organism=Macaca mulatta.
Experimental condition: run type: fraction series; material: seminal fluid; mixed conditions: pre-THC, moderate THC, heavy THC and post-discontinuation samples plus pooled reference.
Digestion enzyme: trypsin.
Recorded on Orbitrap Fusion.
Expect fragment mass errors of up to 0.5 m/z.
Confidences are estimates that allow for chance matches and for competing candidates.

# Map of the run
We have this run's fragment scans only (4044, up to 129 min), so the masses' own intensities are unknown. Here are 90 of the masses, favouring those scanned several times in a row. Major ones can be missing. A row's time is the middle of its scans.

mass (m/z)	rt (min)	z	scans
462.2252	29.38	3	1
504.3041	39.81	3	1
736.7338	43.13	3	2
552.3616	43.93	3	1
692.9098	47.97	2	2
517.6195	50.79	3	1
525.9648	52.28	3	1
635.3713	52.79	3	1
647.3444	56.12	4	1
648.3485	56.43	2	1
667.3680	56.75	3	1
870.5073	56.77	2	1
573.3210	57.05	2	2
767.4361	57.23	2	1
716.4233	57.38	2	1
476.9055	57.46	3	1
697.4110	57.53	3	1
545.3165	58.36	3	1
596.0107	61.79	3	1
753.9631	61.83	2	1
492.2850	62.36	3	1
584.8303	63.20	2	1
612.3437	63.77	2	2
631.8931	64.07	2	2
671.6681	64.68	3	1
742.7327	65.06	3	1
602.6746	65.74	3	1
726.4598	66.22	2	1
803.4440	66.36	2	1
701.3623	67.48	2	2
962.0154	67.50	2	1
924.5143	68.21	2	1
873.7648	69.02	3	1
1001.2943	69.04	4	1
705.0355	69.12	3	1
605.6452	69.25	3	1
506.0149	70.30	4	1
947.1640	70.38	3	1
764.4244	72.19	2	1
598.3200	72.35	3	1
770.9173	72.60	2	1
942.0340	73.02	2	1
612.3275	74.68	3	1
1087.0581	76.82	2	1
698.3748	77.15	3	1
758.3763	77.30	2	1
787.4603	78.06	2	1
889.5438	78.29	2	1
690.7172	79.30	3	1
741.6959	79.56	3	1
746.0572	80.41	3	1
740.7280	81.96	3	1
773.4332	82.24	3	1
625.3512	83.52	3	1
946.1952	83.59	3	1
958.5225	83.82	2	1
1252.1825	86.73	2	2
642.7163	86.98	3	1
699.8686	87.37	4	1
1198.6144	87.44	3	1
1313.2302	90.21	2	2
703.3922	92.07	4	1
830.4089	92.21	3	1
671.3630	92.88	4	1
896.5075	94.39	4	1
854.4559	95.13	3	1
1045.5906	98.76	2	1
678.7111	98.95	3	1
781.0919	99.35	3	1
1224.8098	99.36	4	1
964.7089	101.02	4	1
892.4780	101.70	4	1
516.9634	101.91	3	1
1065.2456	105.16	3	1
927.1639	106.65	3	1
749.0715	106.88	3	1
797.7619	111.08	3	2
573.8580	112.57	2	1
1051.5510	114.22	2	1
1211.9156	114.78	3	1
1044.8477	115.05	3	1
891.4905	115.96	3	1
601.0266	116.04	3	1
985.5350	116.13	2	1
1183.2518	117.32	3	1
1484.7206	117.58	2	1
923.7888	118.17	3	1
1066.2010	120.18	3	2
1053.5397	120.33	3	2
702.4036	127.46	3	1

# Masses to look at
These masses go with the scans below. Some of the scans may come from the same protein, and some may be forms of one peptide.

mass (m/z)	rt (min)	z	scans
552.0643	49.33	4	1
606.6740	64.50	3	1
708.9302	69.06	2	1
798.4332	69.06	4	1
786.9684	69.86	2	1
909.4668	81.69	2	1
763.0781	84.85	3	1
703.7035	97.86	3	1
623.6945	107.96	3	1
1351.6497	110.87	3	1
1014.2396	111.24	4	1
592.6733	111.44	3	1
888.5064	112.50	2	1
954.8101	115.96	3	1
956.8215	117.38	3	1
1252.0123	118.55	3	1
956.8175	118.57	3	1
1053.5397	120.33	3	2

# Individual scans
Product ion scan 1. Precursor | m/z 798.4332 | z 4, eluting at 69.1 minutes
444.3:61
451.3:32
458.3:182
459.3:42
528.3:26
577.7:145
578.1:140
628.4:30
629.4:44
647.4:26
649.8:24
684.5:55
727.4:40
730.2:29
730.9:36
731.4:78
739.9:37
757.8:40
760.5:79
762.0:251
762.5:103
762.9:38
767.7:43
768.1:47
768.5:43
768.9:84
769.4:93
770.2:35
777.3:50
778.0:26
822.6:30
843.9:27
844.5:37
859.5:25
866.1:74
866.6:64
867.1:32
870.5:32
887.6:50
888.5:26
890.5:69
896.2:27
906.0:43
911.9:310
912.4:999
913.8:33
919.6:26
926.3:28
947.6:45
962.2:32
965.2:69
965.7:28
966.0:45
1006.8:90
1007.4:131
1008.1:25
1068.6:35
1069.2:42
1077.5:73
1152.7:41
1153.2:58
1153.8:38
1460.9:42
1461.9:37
Assigned peaks: none
Top hit: not identified

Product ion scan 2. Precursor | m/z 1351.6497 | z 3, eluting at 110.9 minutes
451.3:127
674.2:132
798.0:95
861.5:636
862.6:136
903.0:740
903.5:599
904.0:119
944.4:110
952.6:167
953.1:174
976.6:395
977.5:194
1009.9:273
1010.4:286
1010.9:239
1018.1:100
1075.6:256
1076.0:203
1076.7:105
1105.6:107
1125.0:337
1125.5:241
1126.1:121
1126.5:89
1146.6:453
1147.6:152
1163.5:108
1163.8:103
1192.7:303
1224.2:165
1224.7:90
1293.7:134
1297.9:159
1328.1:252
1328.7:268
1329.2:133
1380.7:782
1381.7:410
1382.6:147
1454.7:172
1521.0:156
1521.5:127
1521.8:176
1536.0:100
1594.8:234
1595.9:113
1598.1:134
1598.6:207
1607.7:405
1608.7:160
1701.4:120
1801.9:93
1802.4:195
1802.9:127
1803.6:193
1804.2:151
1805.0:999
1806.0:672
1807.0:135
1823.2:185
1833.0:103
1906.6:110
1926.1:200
Assigned peaks:
- 451.3: y1
- 861.5: y5
- 976.6: y6
- 1105.6: y7
- 1192.7: y8
- 1293.7: y9
- 1380.7: y10
- 1594.8: y12
- 798.0: y12(2+)
- 1805.0: y14
- 903.0: y14(2+)
- 952.6: y15(2+)
- 1018.1: y16(2+)
- 1146.6: b8
- 1607.7: b12
- 1009.9: b15(2+)
- 1075.6: b16(2+)
- 1125.0: b17(2+)
- 862.6: y5+i
- 977.5: y6+i
- 1147.6: b8+i
- 1381.7: y10+i
- 1595.9: y12+i
- 1608.7: b12+i
- 1806.0: y14+i
Top hit: [TMTpro]-FC[Carbamidomethyl]AGGSYVGEDC[Carbamidomethyl]PQWMVPITISTSEDPNQAK[TMTpro]
Estimated probability: 0.90

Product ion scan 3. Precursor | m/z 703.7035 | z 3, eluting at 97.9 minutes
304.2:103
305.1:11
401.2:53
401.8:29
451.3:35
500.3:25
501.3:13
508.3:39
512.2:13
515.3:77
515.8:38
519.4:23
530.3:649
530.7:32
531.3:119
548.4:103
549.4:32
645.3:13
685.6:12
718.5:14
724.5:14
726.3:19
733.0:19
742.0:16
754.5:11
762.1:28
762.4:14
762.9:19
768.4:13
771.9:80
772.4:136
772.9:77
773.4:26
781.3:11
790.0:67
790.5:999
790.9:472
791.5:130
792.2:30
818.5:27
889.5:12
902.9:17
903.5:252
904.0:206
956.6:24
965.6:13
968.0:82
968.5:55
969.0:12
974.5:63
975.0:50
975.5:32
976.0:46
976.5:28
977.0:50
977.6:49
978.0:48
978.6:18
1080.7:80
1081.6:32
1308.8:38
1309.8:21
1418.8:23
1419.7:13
Assigned peaks:
- 304.2: y2
- 530.3: y4
- 401.2: y6(2+)
- 515.3: y8(2+)
- 519.4: b2
- 818.5: b4
- 1080.7: b6
- 1308.8: b8
- 790.5: b10(2+)
- 903.5: b12(2+)
- 968.0: b13(2+)
- 1081.6: b6+i
- 1309.8: b8+i
Top hit: [TMTpro]-TLWLFDIDRDPEER
Estimated probability: 0.99

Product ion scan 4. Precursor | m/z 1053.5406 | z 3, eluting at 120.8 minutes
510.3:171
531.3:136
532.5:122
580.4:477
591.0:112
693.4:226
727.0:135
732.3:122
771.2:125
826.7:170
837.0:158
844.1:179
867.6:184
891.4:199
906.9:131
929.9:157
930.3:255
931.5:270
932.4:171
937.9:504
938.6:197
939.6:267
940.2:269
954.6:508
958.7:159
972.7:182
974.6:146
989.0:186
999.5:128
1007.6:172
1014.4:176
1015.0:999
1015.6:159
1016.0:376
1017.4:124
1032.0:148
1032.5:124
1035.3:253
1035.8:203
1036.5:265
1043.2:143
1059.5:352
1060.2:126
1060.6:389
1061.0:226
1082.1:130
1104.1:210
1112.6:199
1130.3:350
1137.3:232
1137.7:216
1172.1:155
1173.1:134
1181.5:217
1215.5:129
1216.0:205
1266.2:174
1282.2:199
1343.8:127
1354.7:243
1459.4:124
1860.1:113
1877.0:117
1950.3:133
Assigned peaks: none
Top hit: no peptide assigned

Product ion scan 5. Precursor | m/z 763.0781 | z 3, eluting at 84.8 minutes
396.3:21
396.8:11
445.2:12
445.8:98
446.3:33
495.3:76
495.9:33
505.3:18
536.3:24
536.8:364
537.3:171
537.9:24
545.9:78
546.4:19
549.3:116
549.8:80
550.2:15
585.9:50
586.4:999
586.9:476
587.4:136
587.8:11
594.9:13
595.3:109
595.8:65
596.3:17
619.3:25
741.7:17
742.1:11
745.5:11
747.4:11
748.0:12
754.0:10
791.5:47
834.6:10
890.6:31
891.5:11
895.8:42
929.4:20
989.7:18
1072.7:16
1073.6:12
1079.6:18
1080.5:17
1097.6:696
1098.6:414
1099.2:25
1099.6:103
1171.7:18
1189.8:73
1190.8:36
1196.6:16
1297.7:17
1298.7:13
Assigned peaks: none
Top hit: no reliable match

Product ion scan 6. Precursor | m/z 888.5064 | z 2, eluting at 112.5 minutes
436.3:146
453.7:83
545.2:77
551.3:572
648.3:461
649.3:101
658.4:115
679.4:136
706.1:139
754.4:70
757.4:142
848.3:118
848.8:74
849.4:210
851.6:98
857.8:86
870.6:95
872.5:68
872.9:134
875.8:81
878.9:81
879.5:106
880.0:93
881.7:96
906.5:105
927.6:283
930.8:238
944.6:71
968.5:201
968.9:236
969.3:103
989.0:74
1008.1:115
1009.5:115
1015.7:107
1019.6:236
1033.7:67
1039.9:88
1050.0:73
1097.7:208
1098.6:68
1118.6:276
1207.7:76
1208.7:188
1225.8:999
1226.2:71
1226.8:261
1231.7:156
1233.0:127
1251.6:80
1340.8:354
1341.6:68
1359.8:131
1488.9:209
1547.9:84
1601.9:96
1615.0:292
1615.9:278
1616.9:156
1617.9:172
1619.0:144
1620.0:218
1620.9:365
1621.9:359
Assigned peaks:
- 545.2: y4
- 658.4: y5
- 757.4: y6
- 870.6: y7
- 927.6: y8
- 1097.7: y10
- 1225.8: y11
- 1340.8: y12
- 436.3: b1
- 551.3: b2
- 679.4: b3
- 849.4: b5
- 906.5: b6
- 1019.6: b7
- 1118.6: b8
- 1231.7: b9
- 1359.8: b10
- 1488.9: b11
- 1601.9: b12
- 1207.7: y11-H2O
- 1208.7: y11-NH3
- 879.5: precursor-H2O(2+)
- 1098.6: y10+i
- 1341.6: y12+i
Top hit: [TMTpro]-MDQGLGLVLQELR
Estimated probability: 0.99

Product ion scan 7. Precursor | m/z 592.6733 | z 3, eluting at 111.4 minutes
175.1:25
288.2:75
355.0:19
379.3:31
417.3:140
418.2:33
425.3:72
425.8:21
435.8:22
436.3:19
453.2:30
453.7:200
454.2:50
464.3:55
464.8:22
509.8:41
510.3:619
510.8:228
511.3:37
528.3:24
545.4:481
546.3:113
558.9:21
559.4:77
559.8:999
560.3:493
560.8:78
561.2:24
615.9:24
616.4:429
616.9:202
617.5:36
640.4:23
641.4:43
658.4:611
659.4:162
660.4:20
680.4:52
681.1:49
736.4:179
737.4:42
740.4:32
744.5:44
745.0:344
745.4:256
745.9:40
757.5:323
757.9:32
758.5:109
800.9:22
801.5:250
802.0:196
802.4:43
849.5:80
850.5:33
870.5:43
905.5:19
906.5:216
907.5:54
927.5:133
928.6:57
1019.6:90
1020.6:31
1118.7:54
Same neutral mass as scan 6, in a different charge state. The peaks in common include scan 6's b6, b7, b8, y4, y5, y6, y7 and y8.
Assigned peaks:
- 175.1: y1
- 288.2: y2
- 417.3: y3
- 545.4: y4
- 658.4: y5
- 757.5: y6
- 379.3: y6(2+)
- 870.5: y7
- 435.8: y7(2+)
- 927.5: y8
- 464.3: y8(2+)
- 436.3: b1
- 736.4: b4
- 849.5: b5
- 906.5: b6
- 453.7: b6(2+)
- 1019.6: b7
- 510.3: b7(2+)
- 1118.7: b8
- 559.8: b8(2+)
- 616.4: b9(2+)
- 680.4: b10(2+)
- 745.0: b11(2+)
- 801.5: b12(2+)
- 528.3: y4-NH3
- 640.4: y5-H2O
- 641.4: y5-NH3
- 740.4: y6-NH3
- 418.2: y3+i
- 546.3: y4+i
- 659.4: y5+i
- 737.4: b4+i
- 850.5: b5+i
- 907.5: b6+i
- 928.6: y8+i
- 1020.6: b7+i
Top hit: [TMTpro]-MDQGLGLVLQELR
Estimated probability: 0.99

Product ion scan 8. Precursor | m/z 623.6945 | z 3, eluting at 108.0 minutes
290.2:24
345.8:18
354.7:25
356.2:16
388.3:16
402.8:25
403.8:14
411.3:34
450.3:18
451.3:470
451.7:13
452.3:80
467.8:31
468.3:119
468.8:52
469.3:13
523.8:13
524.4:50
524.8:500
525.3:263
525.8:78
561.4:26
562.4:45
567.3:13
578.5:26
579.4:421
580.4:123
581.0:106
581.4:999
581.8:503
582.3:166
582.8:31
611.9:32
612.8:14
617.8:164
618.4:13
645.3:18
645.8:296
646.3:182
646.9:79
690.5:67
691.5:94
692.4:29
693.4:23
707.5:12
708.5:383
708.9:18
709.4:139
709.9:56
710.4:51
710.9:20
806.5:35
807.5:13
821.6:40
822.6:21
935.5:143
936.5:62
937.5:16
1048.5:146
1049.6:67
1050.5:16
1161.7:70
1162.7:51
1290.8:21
Assigned peaks:
- 451.3: y1
- 579.4: y2
- 290.2: y2(2+)
- 708.5: y3
- 354.7: y3(2+)
- 821.6: y4
- 411.3: y4(2+)
- 467.8: y5(2+)
- 806.5: b4
- 935.5: b5
- 1048.5: b6
- 524.8: b6(2+)
- 1161.7: b7
- 581.4: b7(2+)
- 1290.8: b8
- 646.3: b8(2+)
- 709.9: b9(2+)
- 561.4: y2-H2O
- 690.5: y3-H2O
- 691.5: y3-NH3
- 617.8: precursor-H2O(3+)
- 692.4: y3-NH3+i
- 807.5: b4+i
- 822.6: y4+i
- 936.5: b5+i
- 1049.6: b6+i
- 1162.7: b7+i
Top hit: [TMTpro]-DC[Carbamidomethyl]LLELIEQK[TMTpro]
Estimated probability: 0.99

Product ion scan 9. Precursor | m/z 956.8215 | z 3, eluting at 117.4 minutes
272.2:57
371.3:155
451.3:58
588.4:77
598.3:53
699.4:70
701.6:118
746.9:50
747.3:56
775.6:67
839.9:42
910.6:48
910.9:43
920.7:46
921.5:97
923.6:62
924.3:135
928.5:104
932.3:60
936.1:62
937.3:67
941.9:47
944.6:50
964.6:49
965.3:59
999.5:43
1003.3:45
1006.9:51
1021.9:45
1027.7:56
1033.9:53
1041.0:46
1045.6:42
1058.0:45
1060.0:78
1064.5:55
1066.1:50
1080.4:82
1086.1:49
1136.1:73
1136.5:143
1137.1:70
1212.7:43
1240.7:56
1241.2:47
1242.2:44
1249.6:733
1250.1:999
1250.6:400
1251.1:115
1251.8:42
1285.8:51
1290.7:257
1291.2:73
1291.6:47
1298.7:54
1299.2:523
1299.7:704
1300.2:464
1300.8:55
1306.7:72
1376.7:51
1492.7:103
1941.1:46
Assigned peaks:
- 272.2: y2
- 371.3: y3
- 598.3: y5
- 699.4: y6
- 928.5: y8
- 1376.7: y12
- 588.4: b3
- 701.6: b4
- 944.6: b7
- 1306.7: b10
- 1492.7: b11
- 746.9: b11(2+)
- 775.6: b12(2+)
- 839.9: b13(2+)
- 921.5: b14(2+)
- 1941.1: b15
- 1136.5: b18(2+)
- 1249.6: b20(2+)
- 1299.2: b21(2+)
- 910.6: y8-H2O
- 1240.7: b20-H2O(2+)
Top hit: [TMTpro]-ALVIGGEAC[Carbamidomethyl]MWGEYVDNTNLVPR
Estimated probability: 0.90

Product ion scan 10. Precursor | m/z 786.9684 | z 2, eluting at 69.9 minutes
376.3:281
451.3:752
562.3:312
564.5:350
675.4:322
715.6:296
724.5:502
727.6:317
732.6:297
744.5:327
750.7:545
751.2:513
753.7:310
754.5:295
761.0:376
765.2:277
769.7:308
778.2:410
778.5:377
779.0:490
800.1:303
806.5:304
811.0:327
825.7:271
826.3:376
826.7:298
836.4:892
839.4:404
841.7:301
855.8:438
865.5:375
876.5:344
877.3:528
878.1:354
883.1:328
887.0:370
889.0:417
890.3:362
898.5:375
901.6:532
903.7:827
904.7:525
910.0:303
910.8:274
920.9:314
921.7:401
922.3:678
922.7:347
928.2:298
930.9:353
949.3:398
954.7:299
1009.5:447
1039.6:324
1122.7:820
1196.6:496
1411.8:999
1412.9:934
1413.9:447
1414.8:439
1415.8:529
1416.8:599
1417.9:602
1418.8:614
Assigned peaks:
- 451.3: y1
- 564.5: y2
- 727.6: y3
- 841.7: y4
- 898.5: y5
- 562.3: b2
- 675.4: b3
- 732.6: b4
- 1009.5: b6
- 1122.7: b7
- 778.2: precursor-H2O(2+)
Top hit: [TMTpro]-QEIGNYLK[TMTpro]
Estimated probability: 0.90

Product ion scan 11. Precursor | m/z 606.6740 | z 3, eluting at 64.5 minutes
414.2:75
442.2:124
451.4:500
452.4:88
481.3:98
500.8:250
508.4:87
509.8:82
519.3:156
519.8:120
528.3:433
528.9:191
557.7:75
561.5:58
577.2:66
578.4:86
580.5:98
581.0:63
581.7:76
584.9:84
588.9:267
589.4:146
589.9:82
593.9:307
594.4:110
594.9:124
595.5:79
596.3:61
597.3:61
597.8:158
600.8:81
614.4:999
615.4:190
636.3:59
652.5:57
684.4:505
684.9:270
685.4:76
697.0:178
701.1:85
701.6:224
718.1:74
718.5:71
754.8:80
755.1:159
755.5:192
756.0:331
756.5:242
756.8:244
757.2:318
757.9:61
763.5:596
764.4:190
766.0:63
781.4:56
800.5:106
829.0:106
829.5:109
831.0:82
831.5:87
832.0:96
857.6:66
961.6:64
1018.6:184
Assigned peaks:
- 451.4: y1
- 614.4: y2
- 800.5: y3
- 857.6: y4
- 528.3: y6(2+)
- 578.4: b3
- 763.5: b5
- 961.6: b7
- 481.3: b7(2+)
- 1018.6: b8
- 509.8: b8(2+)
- 684.4: b10(2+)
- 593.9: b9-H2O(2+)
- 600.8: precursor-H2O(3+)
- 452.4: y1+i
- 615.4: y2+i
- 764.4: b5+i
Top hit: [TMTpro]-TTAGQPTGWYK[TMTpro]
Estimated probability: 0.99

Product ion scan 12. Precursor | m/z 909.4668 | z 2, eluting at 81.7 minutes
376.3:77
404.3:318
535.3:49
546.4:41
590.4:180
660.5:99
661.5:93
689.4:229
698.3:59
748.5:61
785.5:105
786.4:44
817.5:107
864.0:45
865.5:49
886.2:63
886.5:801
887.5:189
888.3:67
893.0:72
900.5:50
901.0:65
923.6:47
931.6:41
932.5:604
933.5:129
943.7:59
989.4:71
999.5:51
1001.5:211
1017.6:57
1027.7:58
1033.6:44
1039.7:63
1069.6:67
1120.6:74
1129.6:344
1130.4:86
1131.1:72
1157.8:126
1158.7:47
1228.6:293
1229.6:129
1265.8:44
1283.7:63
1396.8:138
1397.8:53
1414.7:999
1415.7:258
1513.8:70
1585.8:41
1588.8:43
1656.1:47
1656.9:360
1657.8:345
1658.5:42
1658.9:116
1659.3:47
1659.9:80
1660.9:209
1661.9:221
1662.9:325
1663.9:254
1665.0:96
Assigned peaks:
- 535.3: y4
- 698.3: y5
- 785.5: y6
- 886.5: y7
- 1001.5: y8
- 1129.6: y9
- 1228.6: y10
- 1414.7: y11
- 404.3: b1
- 590.4: b2
- 689.4: b3
- 817.5: b4
- 932.5: b5
- 1033.6: b6
- 1120.6: b7
- 1283.7: b8
- 1396.8: b9
- 1265.8: b8-H2O
- 376.3: a1
- 900.5: precursor-H2O(2+)
- 786.4: y6+i
- 887.5: y7+i
- 933.5: b5+i
- 1130.4: y9+i
- 1229.6: y10+i
- 1397.8: b9+i
- 1415.7: y11+i
Top hit: [TMTpro]-VWVQDTSYLC[Carbamidomethyl]SR
Estimated probability: 0.99

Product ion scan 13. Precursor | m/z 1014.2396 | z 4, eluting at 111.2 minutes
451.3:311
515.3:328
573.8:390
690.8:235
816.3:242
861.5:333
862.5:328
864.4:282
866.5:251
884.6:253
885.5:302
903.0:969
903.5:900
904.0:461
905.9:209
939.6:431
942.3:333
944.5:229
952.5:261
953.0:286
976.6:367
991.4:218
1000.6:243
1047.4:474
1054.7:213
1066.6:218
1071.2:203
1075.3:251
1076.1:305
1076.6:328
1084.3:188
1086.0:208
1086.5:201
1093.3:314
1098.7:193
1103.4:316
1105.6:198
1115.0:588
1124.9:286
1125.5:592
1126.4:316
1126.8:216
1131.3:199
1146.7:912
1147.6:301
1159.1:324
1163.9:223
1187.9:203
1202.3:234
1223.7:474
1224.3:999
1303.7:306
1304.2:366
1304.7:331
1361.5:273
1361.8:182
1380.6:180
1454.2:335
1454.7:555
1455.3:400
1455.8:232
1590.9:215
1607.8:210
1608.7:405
Assigned peaks:
- 451.3: y1
- 861.5: y5
- 976.6: y6
- 1105.6: y7
- 903.0: y14(2+)
- 953.0: y15(2+)
- 1223.7: y19(2+)
- 1303.7: y20(2+)
- 1361.5: y21(2+)
- 1454.2: y23(2+)
- 884.6: b6
- 1047.4: b7
- 1146.7: b8
- 1607.8: b12
- 1124.9: b17(2+)
- 866.5: b6-H2O
- 1066.6: b16-H2O(2+)
- 1380.6: y10 or b22(2+)
- 1147.6: b8+i
Top hit: [TMTpro]-FC[Carbamidomethyl]AGGSYVGEDC[Carbamidomethyl]PQWMVPITISTSEDPNQAK[TMTpro] as its M+1 isotope
Estimated probability: 0.70
Other possibilities: [TMTpro]-FC[Carbamidomethyl]AGGSYVGEDC[Carbamidomethyl]PQ[Deamidated]WMVPITISTSEDPNQAK[TMTpro] (prob. 0.15)
The extra dalton could be deamidation or an isotope peak.

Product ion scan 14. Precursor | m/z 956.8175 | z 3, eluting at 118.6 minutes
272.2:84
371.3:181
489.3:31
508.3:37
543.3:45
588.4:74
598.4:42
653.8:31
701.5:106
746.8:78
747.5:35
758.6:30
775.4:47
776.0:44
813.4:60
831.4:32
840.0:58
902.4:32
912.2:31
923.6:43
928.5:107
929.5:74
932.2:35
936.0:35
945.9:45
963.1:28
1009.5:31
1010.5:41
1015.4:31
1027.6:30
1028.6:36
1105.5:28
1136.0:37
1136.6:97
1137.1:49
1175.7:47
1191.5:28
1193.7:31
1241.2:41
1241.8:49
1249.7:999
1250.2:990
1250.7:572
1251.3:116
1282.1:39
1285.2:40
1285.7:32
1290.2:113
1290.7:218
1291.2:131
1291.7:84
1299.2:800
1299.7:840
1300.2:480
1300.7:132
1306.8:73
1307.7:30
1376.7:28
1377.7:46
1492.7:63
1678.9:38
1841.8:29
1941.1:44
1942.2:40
Same precursor as scan 9. Shared peaks include that scan's b13(2+), b20(2+), b21(2+), y2, y3, y5, y8 and y12.
Assigned peaks:
- 272.2: y2
- 371.3: y3
- 598.4: y5
- 813.4: y7
- 928.5: y8
- 1376.7: y12
- 963.1: y16(2+)
- 489.3: b2
- 588.4: b3
- 701.5: b4
- 758.6: b5
- 1175.7: b9
- 1306.8: b10
- 1492.7: b11
- 775.4: b12(2+)
- 1678.9: b13
- 840.0: b13(2+)
- 1841.8: b14
- 1028.6: b16(2+)
- 1136.0: b18(2+)
- 1249.7: b20(2+)
- 1299.2: b21(2+)
- 1009.5: y9-H2O
- 1010.5: y9-NH3
- 1290.2: b21-H2O(2+)
- 929.5: y8+i
- 1307.7: b10+i
Top hit: [TMTpro]-ALVIGGEAC[Carbamidomethyl]MWGEYVDNTNLVPR
Estimated probability: 0.90

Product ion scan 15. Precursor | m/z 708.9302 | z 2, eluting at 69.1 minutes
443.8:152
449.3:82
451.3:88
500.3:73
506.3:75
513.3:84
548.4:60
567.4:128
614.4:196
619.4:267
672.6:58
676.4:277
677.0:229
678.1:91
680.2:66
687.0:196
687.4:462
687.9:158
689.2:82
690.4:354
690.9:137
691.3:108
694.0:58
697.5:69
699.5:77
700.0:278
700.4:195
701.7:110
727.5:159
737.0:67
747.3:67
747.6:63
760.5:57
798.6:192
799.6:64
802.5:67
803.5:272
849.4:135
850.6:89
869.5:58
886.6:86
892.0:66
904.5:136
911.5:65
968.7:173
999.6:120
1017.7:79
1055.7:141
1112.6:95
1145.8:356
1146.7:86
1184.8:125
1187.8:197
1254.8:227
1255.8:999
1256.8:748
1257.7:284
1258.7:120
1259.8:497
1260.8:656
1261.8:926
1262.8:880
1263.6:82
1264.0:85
Assigned peaks:
- 513.3: y4
- 614.4: y5
- 727.5: y6
- 798.6: y7
- 911.5: y8
- 968.7: y9
- 1055.7: y10
- 449.3: b2
- 506.3: b3
- 619.4: b4
- 690.4: b5
- 803.5: b6
- 904.5: b7
- 1017.7: b8
- 1145.8: b9
- 886.6: b7-H2O
- 999.6: b8-H2O
- 700.0: precursor-H2O(2+)
- 799.6: y7+i
- 1146.7: b9+i
Top hit: [TMTpro]-GSGLALTLQPR
Estimated probability: 0.99

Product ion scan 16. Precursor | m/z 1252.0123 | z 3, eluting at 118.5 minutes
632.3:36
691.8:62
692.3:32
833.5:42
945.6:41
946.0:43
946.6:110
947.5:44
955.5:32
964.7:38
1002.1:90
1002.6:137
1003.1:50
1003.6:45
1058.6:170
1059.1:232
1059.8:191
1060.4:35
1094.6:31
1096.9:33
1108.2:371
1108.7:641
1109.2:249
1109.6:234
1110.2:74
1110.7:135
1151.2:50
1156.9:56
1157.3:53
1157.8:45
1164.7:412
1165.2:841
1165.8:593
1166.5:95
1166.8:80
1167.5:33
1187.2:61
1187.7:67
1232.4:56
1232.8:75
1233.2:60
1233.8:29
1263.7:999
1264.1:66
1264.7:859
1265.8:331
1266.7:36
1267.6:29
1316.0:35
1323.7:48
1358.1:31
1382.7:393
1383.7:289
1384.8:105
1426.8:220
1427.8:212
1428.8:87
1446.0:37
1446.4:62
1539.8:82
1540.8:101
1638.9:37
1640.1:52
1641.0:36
Assigned peaks:
- 955.5: y9
- 1109.6: y11
- 1166.5: y12
- 1263.7: y13
- 632.3: y13(2+)
- 1539.8: y15
- 1638.9: y16
- 1382.7: b10
- 691.8: b10(2+)
- 1002.1: b16(2+)
- 1058.6: b17(2+)
- 1108.2: b18(2+)
- 1164.7: b19(2+)
- 1640.1: b29(2+)
- 1383.7: b10+i
Top hit: [TMTpro]-FQEPPHGVADPPELALLVLYPGPGPGPEVTVTR
Estimated probability: 0.90

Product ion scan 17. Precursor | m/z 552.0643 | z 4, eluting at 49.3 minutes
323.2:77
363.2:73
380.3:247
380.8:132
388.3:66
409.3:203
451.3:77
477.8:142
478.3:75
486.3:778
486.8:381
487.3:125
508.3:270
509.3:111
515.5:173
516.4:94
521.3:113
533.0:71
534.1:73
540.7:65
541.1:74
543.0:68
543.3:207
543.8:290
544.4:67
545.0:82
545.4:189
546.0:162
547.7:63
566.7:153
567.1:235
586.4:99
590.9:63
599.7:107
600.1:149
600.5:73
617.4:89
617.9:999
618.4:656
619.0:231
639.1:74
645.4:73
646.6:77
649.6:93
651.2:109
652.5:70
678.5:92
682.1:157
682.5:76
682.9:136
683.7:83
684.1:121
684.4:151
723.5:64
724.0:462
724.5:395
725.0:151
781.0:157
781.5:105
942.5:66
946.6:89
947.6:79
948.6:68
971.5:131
Assigned peaks: none
Top hit: unassigned

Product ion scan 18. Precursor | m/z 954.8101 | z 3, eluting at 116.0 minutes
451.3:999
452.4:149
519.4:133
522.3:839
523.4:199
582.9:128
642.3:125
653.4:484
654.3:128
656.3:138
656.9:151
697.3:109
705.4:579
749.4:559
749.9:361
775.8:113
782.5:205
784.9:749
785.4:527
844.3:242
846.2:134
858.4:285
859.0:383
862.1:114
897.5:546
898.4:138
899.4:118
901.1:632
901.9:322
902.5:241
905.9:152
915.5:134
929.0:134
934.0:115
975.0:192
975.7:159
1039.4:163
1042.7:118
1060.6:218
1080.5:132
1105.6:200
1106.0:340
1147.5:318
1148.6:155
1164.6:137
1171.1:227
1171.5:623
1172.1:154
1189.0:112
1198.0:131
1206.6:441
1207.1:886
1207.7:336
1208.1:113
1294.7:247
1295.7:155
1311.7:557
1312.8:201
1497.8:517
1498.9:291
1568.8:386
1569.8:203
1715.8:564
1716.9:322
Assigned peaks:
- 451.3: y1
- 522.3: y2
- 653.4: y3
- 782.5: y4
- 897.5: y5
- 1060.6: y6
- 1147.5: y7
- 1294.7: y8
- 519.4: b2
- 705.4: b4
- 1164.6: b8
- 582.9: b8(2+)
- 1311.7: b9
- 656.3: b9(2+)
- 1497.8: b10
- 749.4: b10(2+)
- 1568.8: b11
- 784.9: b11(2+)
- 1715.8: b12
- 858.4: b12(2+)
- 1105.6: b16(2+)
- 1171.5: b17(2+)
- 1206.6: b18(2+)
- 452.4: y1+i
- 523.4: y2+i
- 654.3: y3+i
- 898.4: y5+i
- 1148.6: y7+i
- 1295.7: y8+i
- 1312.8: b9+i
- 1498.9: b10+i
- 1569.8: b11+i
- 1716.9: b12+i
Top hit: [TMTpro]-TLSVSQDEFWAFSYDEMAK[TMTpro]
Estimated probability: 0.99

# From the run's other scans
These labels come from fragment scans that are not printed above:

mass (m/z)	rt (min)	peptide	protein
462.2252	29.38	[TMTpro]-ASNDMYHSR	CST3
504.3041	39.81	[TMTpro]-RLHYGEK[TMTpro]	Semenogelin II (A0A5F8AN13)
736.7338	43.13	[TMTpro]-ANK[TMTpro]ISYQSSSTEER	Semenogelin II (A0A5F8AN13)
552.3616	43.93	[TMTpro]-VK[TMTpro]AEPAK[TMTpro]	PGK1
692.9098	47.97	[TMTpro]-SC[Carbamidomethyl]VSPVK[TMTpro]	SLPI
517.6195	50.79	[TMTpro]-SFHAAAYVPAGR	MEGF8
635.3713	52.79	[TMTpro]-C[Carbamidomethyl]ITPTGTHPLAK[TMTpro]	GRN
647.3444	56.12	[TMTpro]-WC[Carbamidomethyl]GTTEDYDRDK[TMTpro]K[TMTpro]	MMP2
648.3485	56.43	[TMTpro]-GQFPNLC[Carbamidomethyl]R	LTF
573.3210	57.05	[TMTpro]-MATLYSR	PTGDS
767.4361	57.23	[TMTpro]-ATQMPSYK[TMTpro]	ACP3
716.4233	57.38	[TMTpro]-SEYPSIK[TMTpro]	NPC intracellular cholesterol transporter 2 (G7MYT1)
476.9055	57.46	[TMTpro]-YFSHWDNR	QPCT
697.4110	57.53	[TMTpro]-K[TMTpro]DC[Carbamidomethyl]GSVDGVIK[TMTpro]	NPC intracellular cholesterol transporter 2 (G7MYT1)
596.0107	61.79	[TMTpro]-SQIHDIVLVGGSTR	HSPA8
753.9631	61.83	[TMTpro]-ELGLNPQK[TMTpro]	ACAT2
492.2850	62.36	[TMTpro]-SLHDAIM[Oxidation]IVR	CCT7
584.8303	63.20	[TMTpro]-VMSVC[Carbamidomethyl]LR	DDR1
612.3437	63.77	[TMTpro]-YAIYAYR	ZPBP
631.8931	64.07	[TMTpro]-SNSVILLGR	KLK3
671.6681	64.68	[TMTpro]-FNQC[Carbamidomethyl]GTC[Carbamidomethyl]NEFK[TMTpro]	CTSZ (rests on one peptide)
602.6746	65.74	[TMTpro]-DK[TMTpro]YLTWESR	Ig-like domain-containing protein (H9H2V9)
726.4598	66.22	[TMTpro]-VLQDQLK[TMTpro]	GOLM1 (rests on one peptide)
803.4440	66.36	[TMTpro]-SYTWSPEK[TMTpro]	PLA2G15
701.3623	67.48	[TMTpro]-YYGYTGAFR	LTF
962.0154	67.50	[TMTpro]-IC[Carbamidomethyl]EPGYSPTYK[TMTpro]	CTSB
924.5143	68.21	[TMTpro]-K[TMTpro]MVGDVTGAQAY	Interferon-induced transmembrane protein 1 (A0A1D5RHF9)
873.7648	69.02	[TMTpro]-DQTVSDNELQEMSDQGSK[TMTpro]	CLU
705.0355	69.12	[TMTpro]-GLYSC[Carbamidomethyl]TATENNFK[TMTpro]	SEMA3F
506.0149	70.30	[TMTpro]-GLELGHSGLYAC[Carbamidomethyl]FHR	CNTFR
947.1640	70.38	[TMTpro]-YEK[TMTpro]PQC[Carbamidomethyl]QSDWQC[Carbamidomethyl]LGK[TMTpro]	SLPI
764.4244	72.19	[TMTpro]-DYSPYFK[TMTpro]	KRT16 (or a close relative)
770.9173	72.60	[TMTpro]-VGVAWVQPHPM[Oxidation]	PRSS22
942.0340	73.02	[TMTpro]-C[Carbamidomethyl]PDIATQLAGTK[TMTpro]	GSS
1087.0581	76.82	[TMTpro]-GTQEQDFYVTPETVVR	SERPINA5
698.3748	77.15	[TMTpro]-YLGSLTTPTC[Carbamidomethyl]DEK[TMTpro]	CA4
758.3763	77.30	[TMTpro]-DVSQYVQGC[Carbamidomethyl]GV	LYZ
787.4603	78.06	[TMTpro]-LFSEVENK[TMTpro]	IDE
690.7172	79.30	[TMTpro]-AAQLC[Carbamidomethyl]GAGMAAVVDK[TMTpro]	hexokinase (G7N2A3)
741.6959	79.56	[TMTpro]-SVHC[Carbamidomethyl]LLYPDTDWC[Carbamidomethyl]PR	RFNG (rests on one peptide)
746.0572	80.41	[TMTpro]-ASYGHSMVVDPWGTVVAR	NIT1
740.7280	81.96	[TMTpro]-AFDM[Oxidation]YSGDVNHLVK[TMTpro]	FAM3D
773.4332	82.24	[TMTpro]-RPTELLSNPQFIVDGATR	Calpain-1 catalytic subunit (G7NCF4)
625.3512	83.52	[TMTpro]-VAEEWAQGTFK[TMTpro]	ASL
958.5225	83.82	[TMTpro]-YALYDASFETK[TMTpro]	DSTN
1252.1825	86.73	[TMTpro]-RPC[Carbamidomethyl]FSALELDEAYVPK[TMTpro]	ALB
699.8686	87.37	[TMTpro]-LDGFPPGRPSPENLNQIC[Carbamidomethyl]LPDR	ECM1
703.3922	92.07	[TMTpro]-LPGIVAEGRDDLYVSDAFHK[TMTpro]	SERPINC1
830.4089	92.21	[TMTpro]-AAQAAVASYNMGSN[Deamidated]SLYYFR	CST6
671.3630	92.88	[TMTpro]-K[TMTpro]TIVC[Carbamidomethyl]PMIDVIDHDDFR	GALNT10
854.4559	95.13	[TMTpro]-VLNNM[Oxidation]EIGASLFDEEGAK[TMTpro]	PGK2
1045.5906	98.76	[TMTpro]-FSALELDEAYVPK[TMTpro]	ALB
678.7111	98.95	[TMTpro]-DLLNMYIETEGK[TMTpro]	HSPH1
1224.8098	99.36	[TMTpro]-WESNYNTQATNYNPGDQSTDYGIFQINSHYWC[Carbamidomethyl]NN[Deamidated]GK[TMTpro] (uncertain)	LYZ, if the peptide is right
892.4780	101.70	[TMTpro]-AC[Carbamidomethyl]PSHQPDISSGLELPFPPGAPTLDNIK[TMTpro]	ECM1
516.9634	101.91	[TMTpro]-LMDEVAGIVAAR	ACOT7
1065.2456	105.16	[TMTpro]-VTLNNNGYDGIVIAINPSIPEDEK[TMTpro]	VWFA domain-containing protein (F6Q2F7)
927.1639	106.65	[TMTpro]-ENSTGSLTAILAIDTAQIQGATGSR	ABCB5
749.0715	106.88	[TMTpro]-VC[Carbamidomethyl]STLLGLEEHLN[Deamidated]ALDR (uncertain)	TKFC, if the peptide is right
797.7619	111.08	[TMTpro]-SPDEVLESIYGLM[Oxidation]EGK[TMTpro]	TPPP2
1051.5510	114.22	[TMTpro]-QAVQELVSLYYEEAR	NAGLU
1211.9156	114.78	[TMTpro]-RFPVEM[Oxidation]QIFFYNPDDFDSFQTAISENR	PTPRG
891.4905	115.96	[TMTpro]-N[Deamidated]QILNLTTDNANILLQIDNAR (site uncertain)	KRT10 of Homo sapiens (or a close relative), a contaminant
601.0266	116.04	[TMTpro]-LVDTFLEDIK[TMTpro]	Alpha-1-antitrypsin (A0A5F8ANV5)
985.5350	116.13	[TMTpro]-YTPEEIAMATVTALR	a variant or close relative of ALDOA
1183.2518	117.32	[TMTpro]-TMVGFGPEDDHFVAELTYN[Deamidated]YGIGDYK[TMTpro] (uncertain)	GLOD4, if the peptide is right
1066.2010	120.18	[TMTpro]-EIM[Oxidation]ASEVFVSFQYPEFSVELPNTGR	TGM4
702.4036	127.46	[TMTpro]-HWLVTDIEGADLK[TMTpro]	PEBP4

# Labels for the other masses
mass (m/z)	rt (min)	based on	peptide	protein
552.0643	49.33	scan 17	not assigned	-
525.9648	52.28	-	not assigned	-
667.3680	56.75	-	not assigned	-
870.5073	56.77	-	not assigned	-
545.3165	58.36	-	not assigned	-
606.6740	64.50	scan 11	[TMTpro]-TTAGQPTGWYK[TMTpro]	SGSH
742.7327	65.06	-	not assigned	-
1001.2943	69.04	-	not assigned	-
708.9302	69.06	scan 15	[TMTpro]-GSGLALTLQPR	AMH
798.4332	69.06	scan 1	not assigned	-
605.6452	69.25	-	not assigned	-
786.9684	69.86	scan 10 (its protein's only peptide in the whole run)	[TMTpro]-QEIGNYLK[TMTpro]	ADAM30 (rests on one peptide)
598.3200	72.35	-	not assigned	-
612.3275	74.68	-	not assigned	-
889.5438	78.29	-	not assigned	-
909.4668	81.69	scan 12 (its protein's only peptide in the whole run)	[TMTpro]-VWVQDTSYLC[Carbamidomethyl]SR	LMLN (rests on one peptide)
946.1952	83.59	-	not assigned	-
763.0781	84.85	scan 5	not assigned	-
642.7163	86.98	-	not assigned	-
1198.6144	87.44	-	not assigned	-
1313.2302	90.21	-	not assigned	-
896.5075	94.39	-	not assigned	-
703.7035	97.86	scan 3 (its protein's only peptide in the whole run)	[TMTpro]-TLWLFDIDRDPEER	ARSB (rests on one peptide)
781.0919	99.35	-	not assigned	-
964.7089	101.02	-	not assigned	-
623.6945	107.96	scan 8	[TMTpro]-DC[Carbamidomethyl]LLELIEQK[TMTpro]	QNG1
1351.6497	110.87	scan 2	[TMTpro]-FC[Carbamidomethyl]AGGSYVGEDC[Carbamidomethyl]PQWMVPITISTSEDPNQAK[TMTpro]	NPEPPS
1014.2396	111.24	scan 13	[TMTpro]-FC[Carbamidomethyl]AGGSYVGEDC[Carbamidomethyl]PQWMVPITISTSEDPNQAK[TMTpro] as its M+1 isotope (uncertain)	NPEPPS
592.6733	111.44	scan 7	[TMTpro]-MDQGLGLVLQELR	SGSH
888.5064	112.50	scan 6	[TMTpro]-MDQGLGLVLQELR	SGSH
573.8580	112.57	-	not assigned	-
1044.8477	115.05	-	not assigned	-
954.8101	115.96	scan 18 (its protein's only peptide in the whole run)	[TMTpro]-TLSVSQDEFWAFSYDEMAK[TMTpro]	LIPA (rests on one peptide)
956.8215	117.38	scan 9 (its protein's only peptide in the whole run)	[TMTpro]-ALVIGGEAC[Carbamidomethyl]MWGEYVDNTNLVPR	HEXA (rests on one peptide)
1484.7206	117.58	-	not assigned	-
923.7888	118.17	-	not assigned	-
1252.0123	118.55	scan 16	[TMTpro]-FQEPPHGVADPPELALLVLYPGPGPGPEVTVTR	AMH
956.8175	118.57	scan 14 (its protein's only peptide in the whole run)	[TMTpro]-ALVIGGEAC[Carbamidomethyl]MWGEYVDNTNLVPR	HEXA (rests on one peptide)
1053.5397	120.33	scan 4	not assigned	-

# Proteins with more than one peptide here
- Scans 6, 7 and 11: 2 peptides of N-sulfoglucosamine sulfohydrolase (SGSH, F7HHZ9). These scans cover residues 246-258 and 415-425 of its 502 residues.
- Scans 15 and 16: 2 peptides of Muellerian-inhibiting factor (AMH, A0A5F8A0I7). These scans cover residues 148-180 and 211-221 of its 561 residues.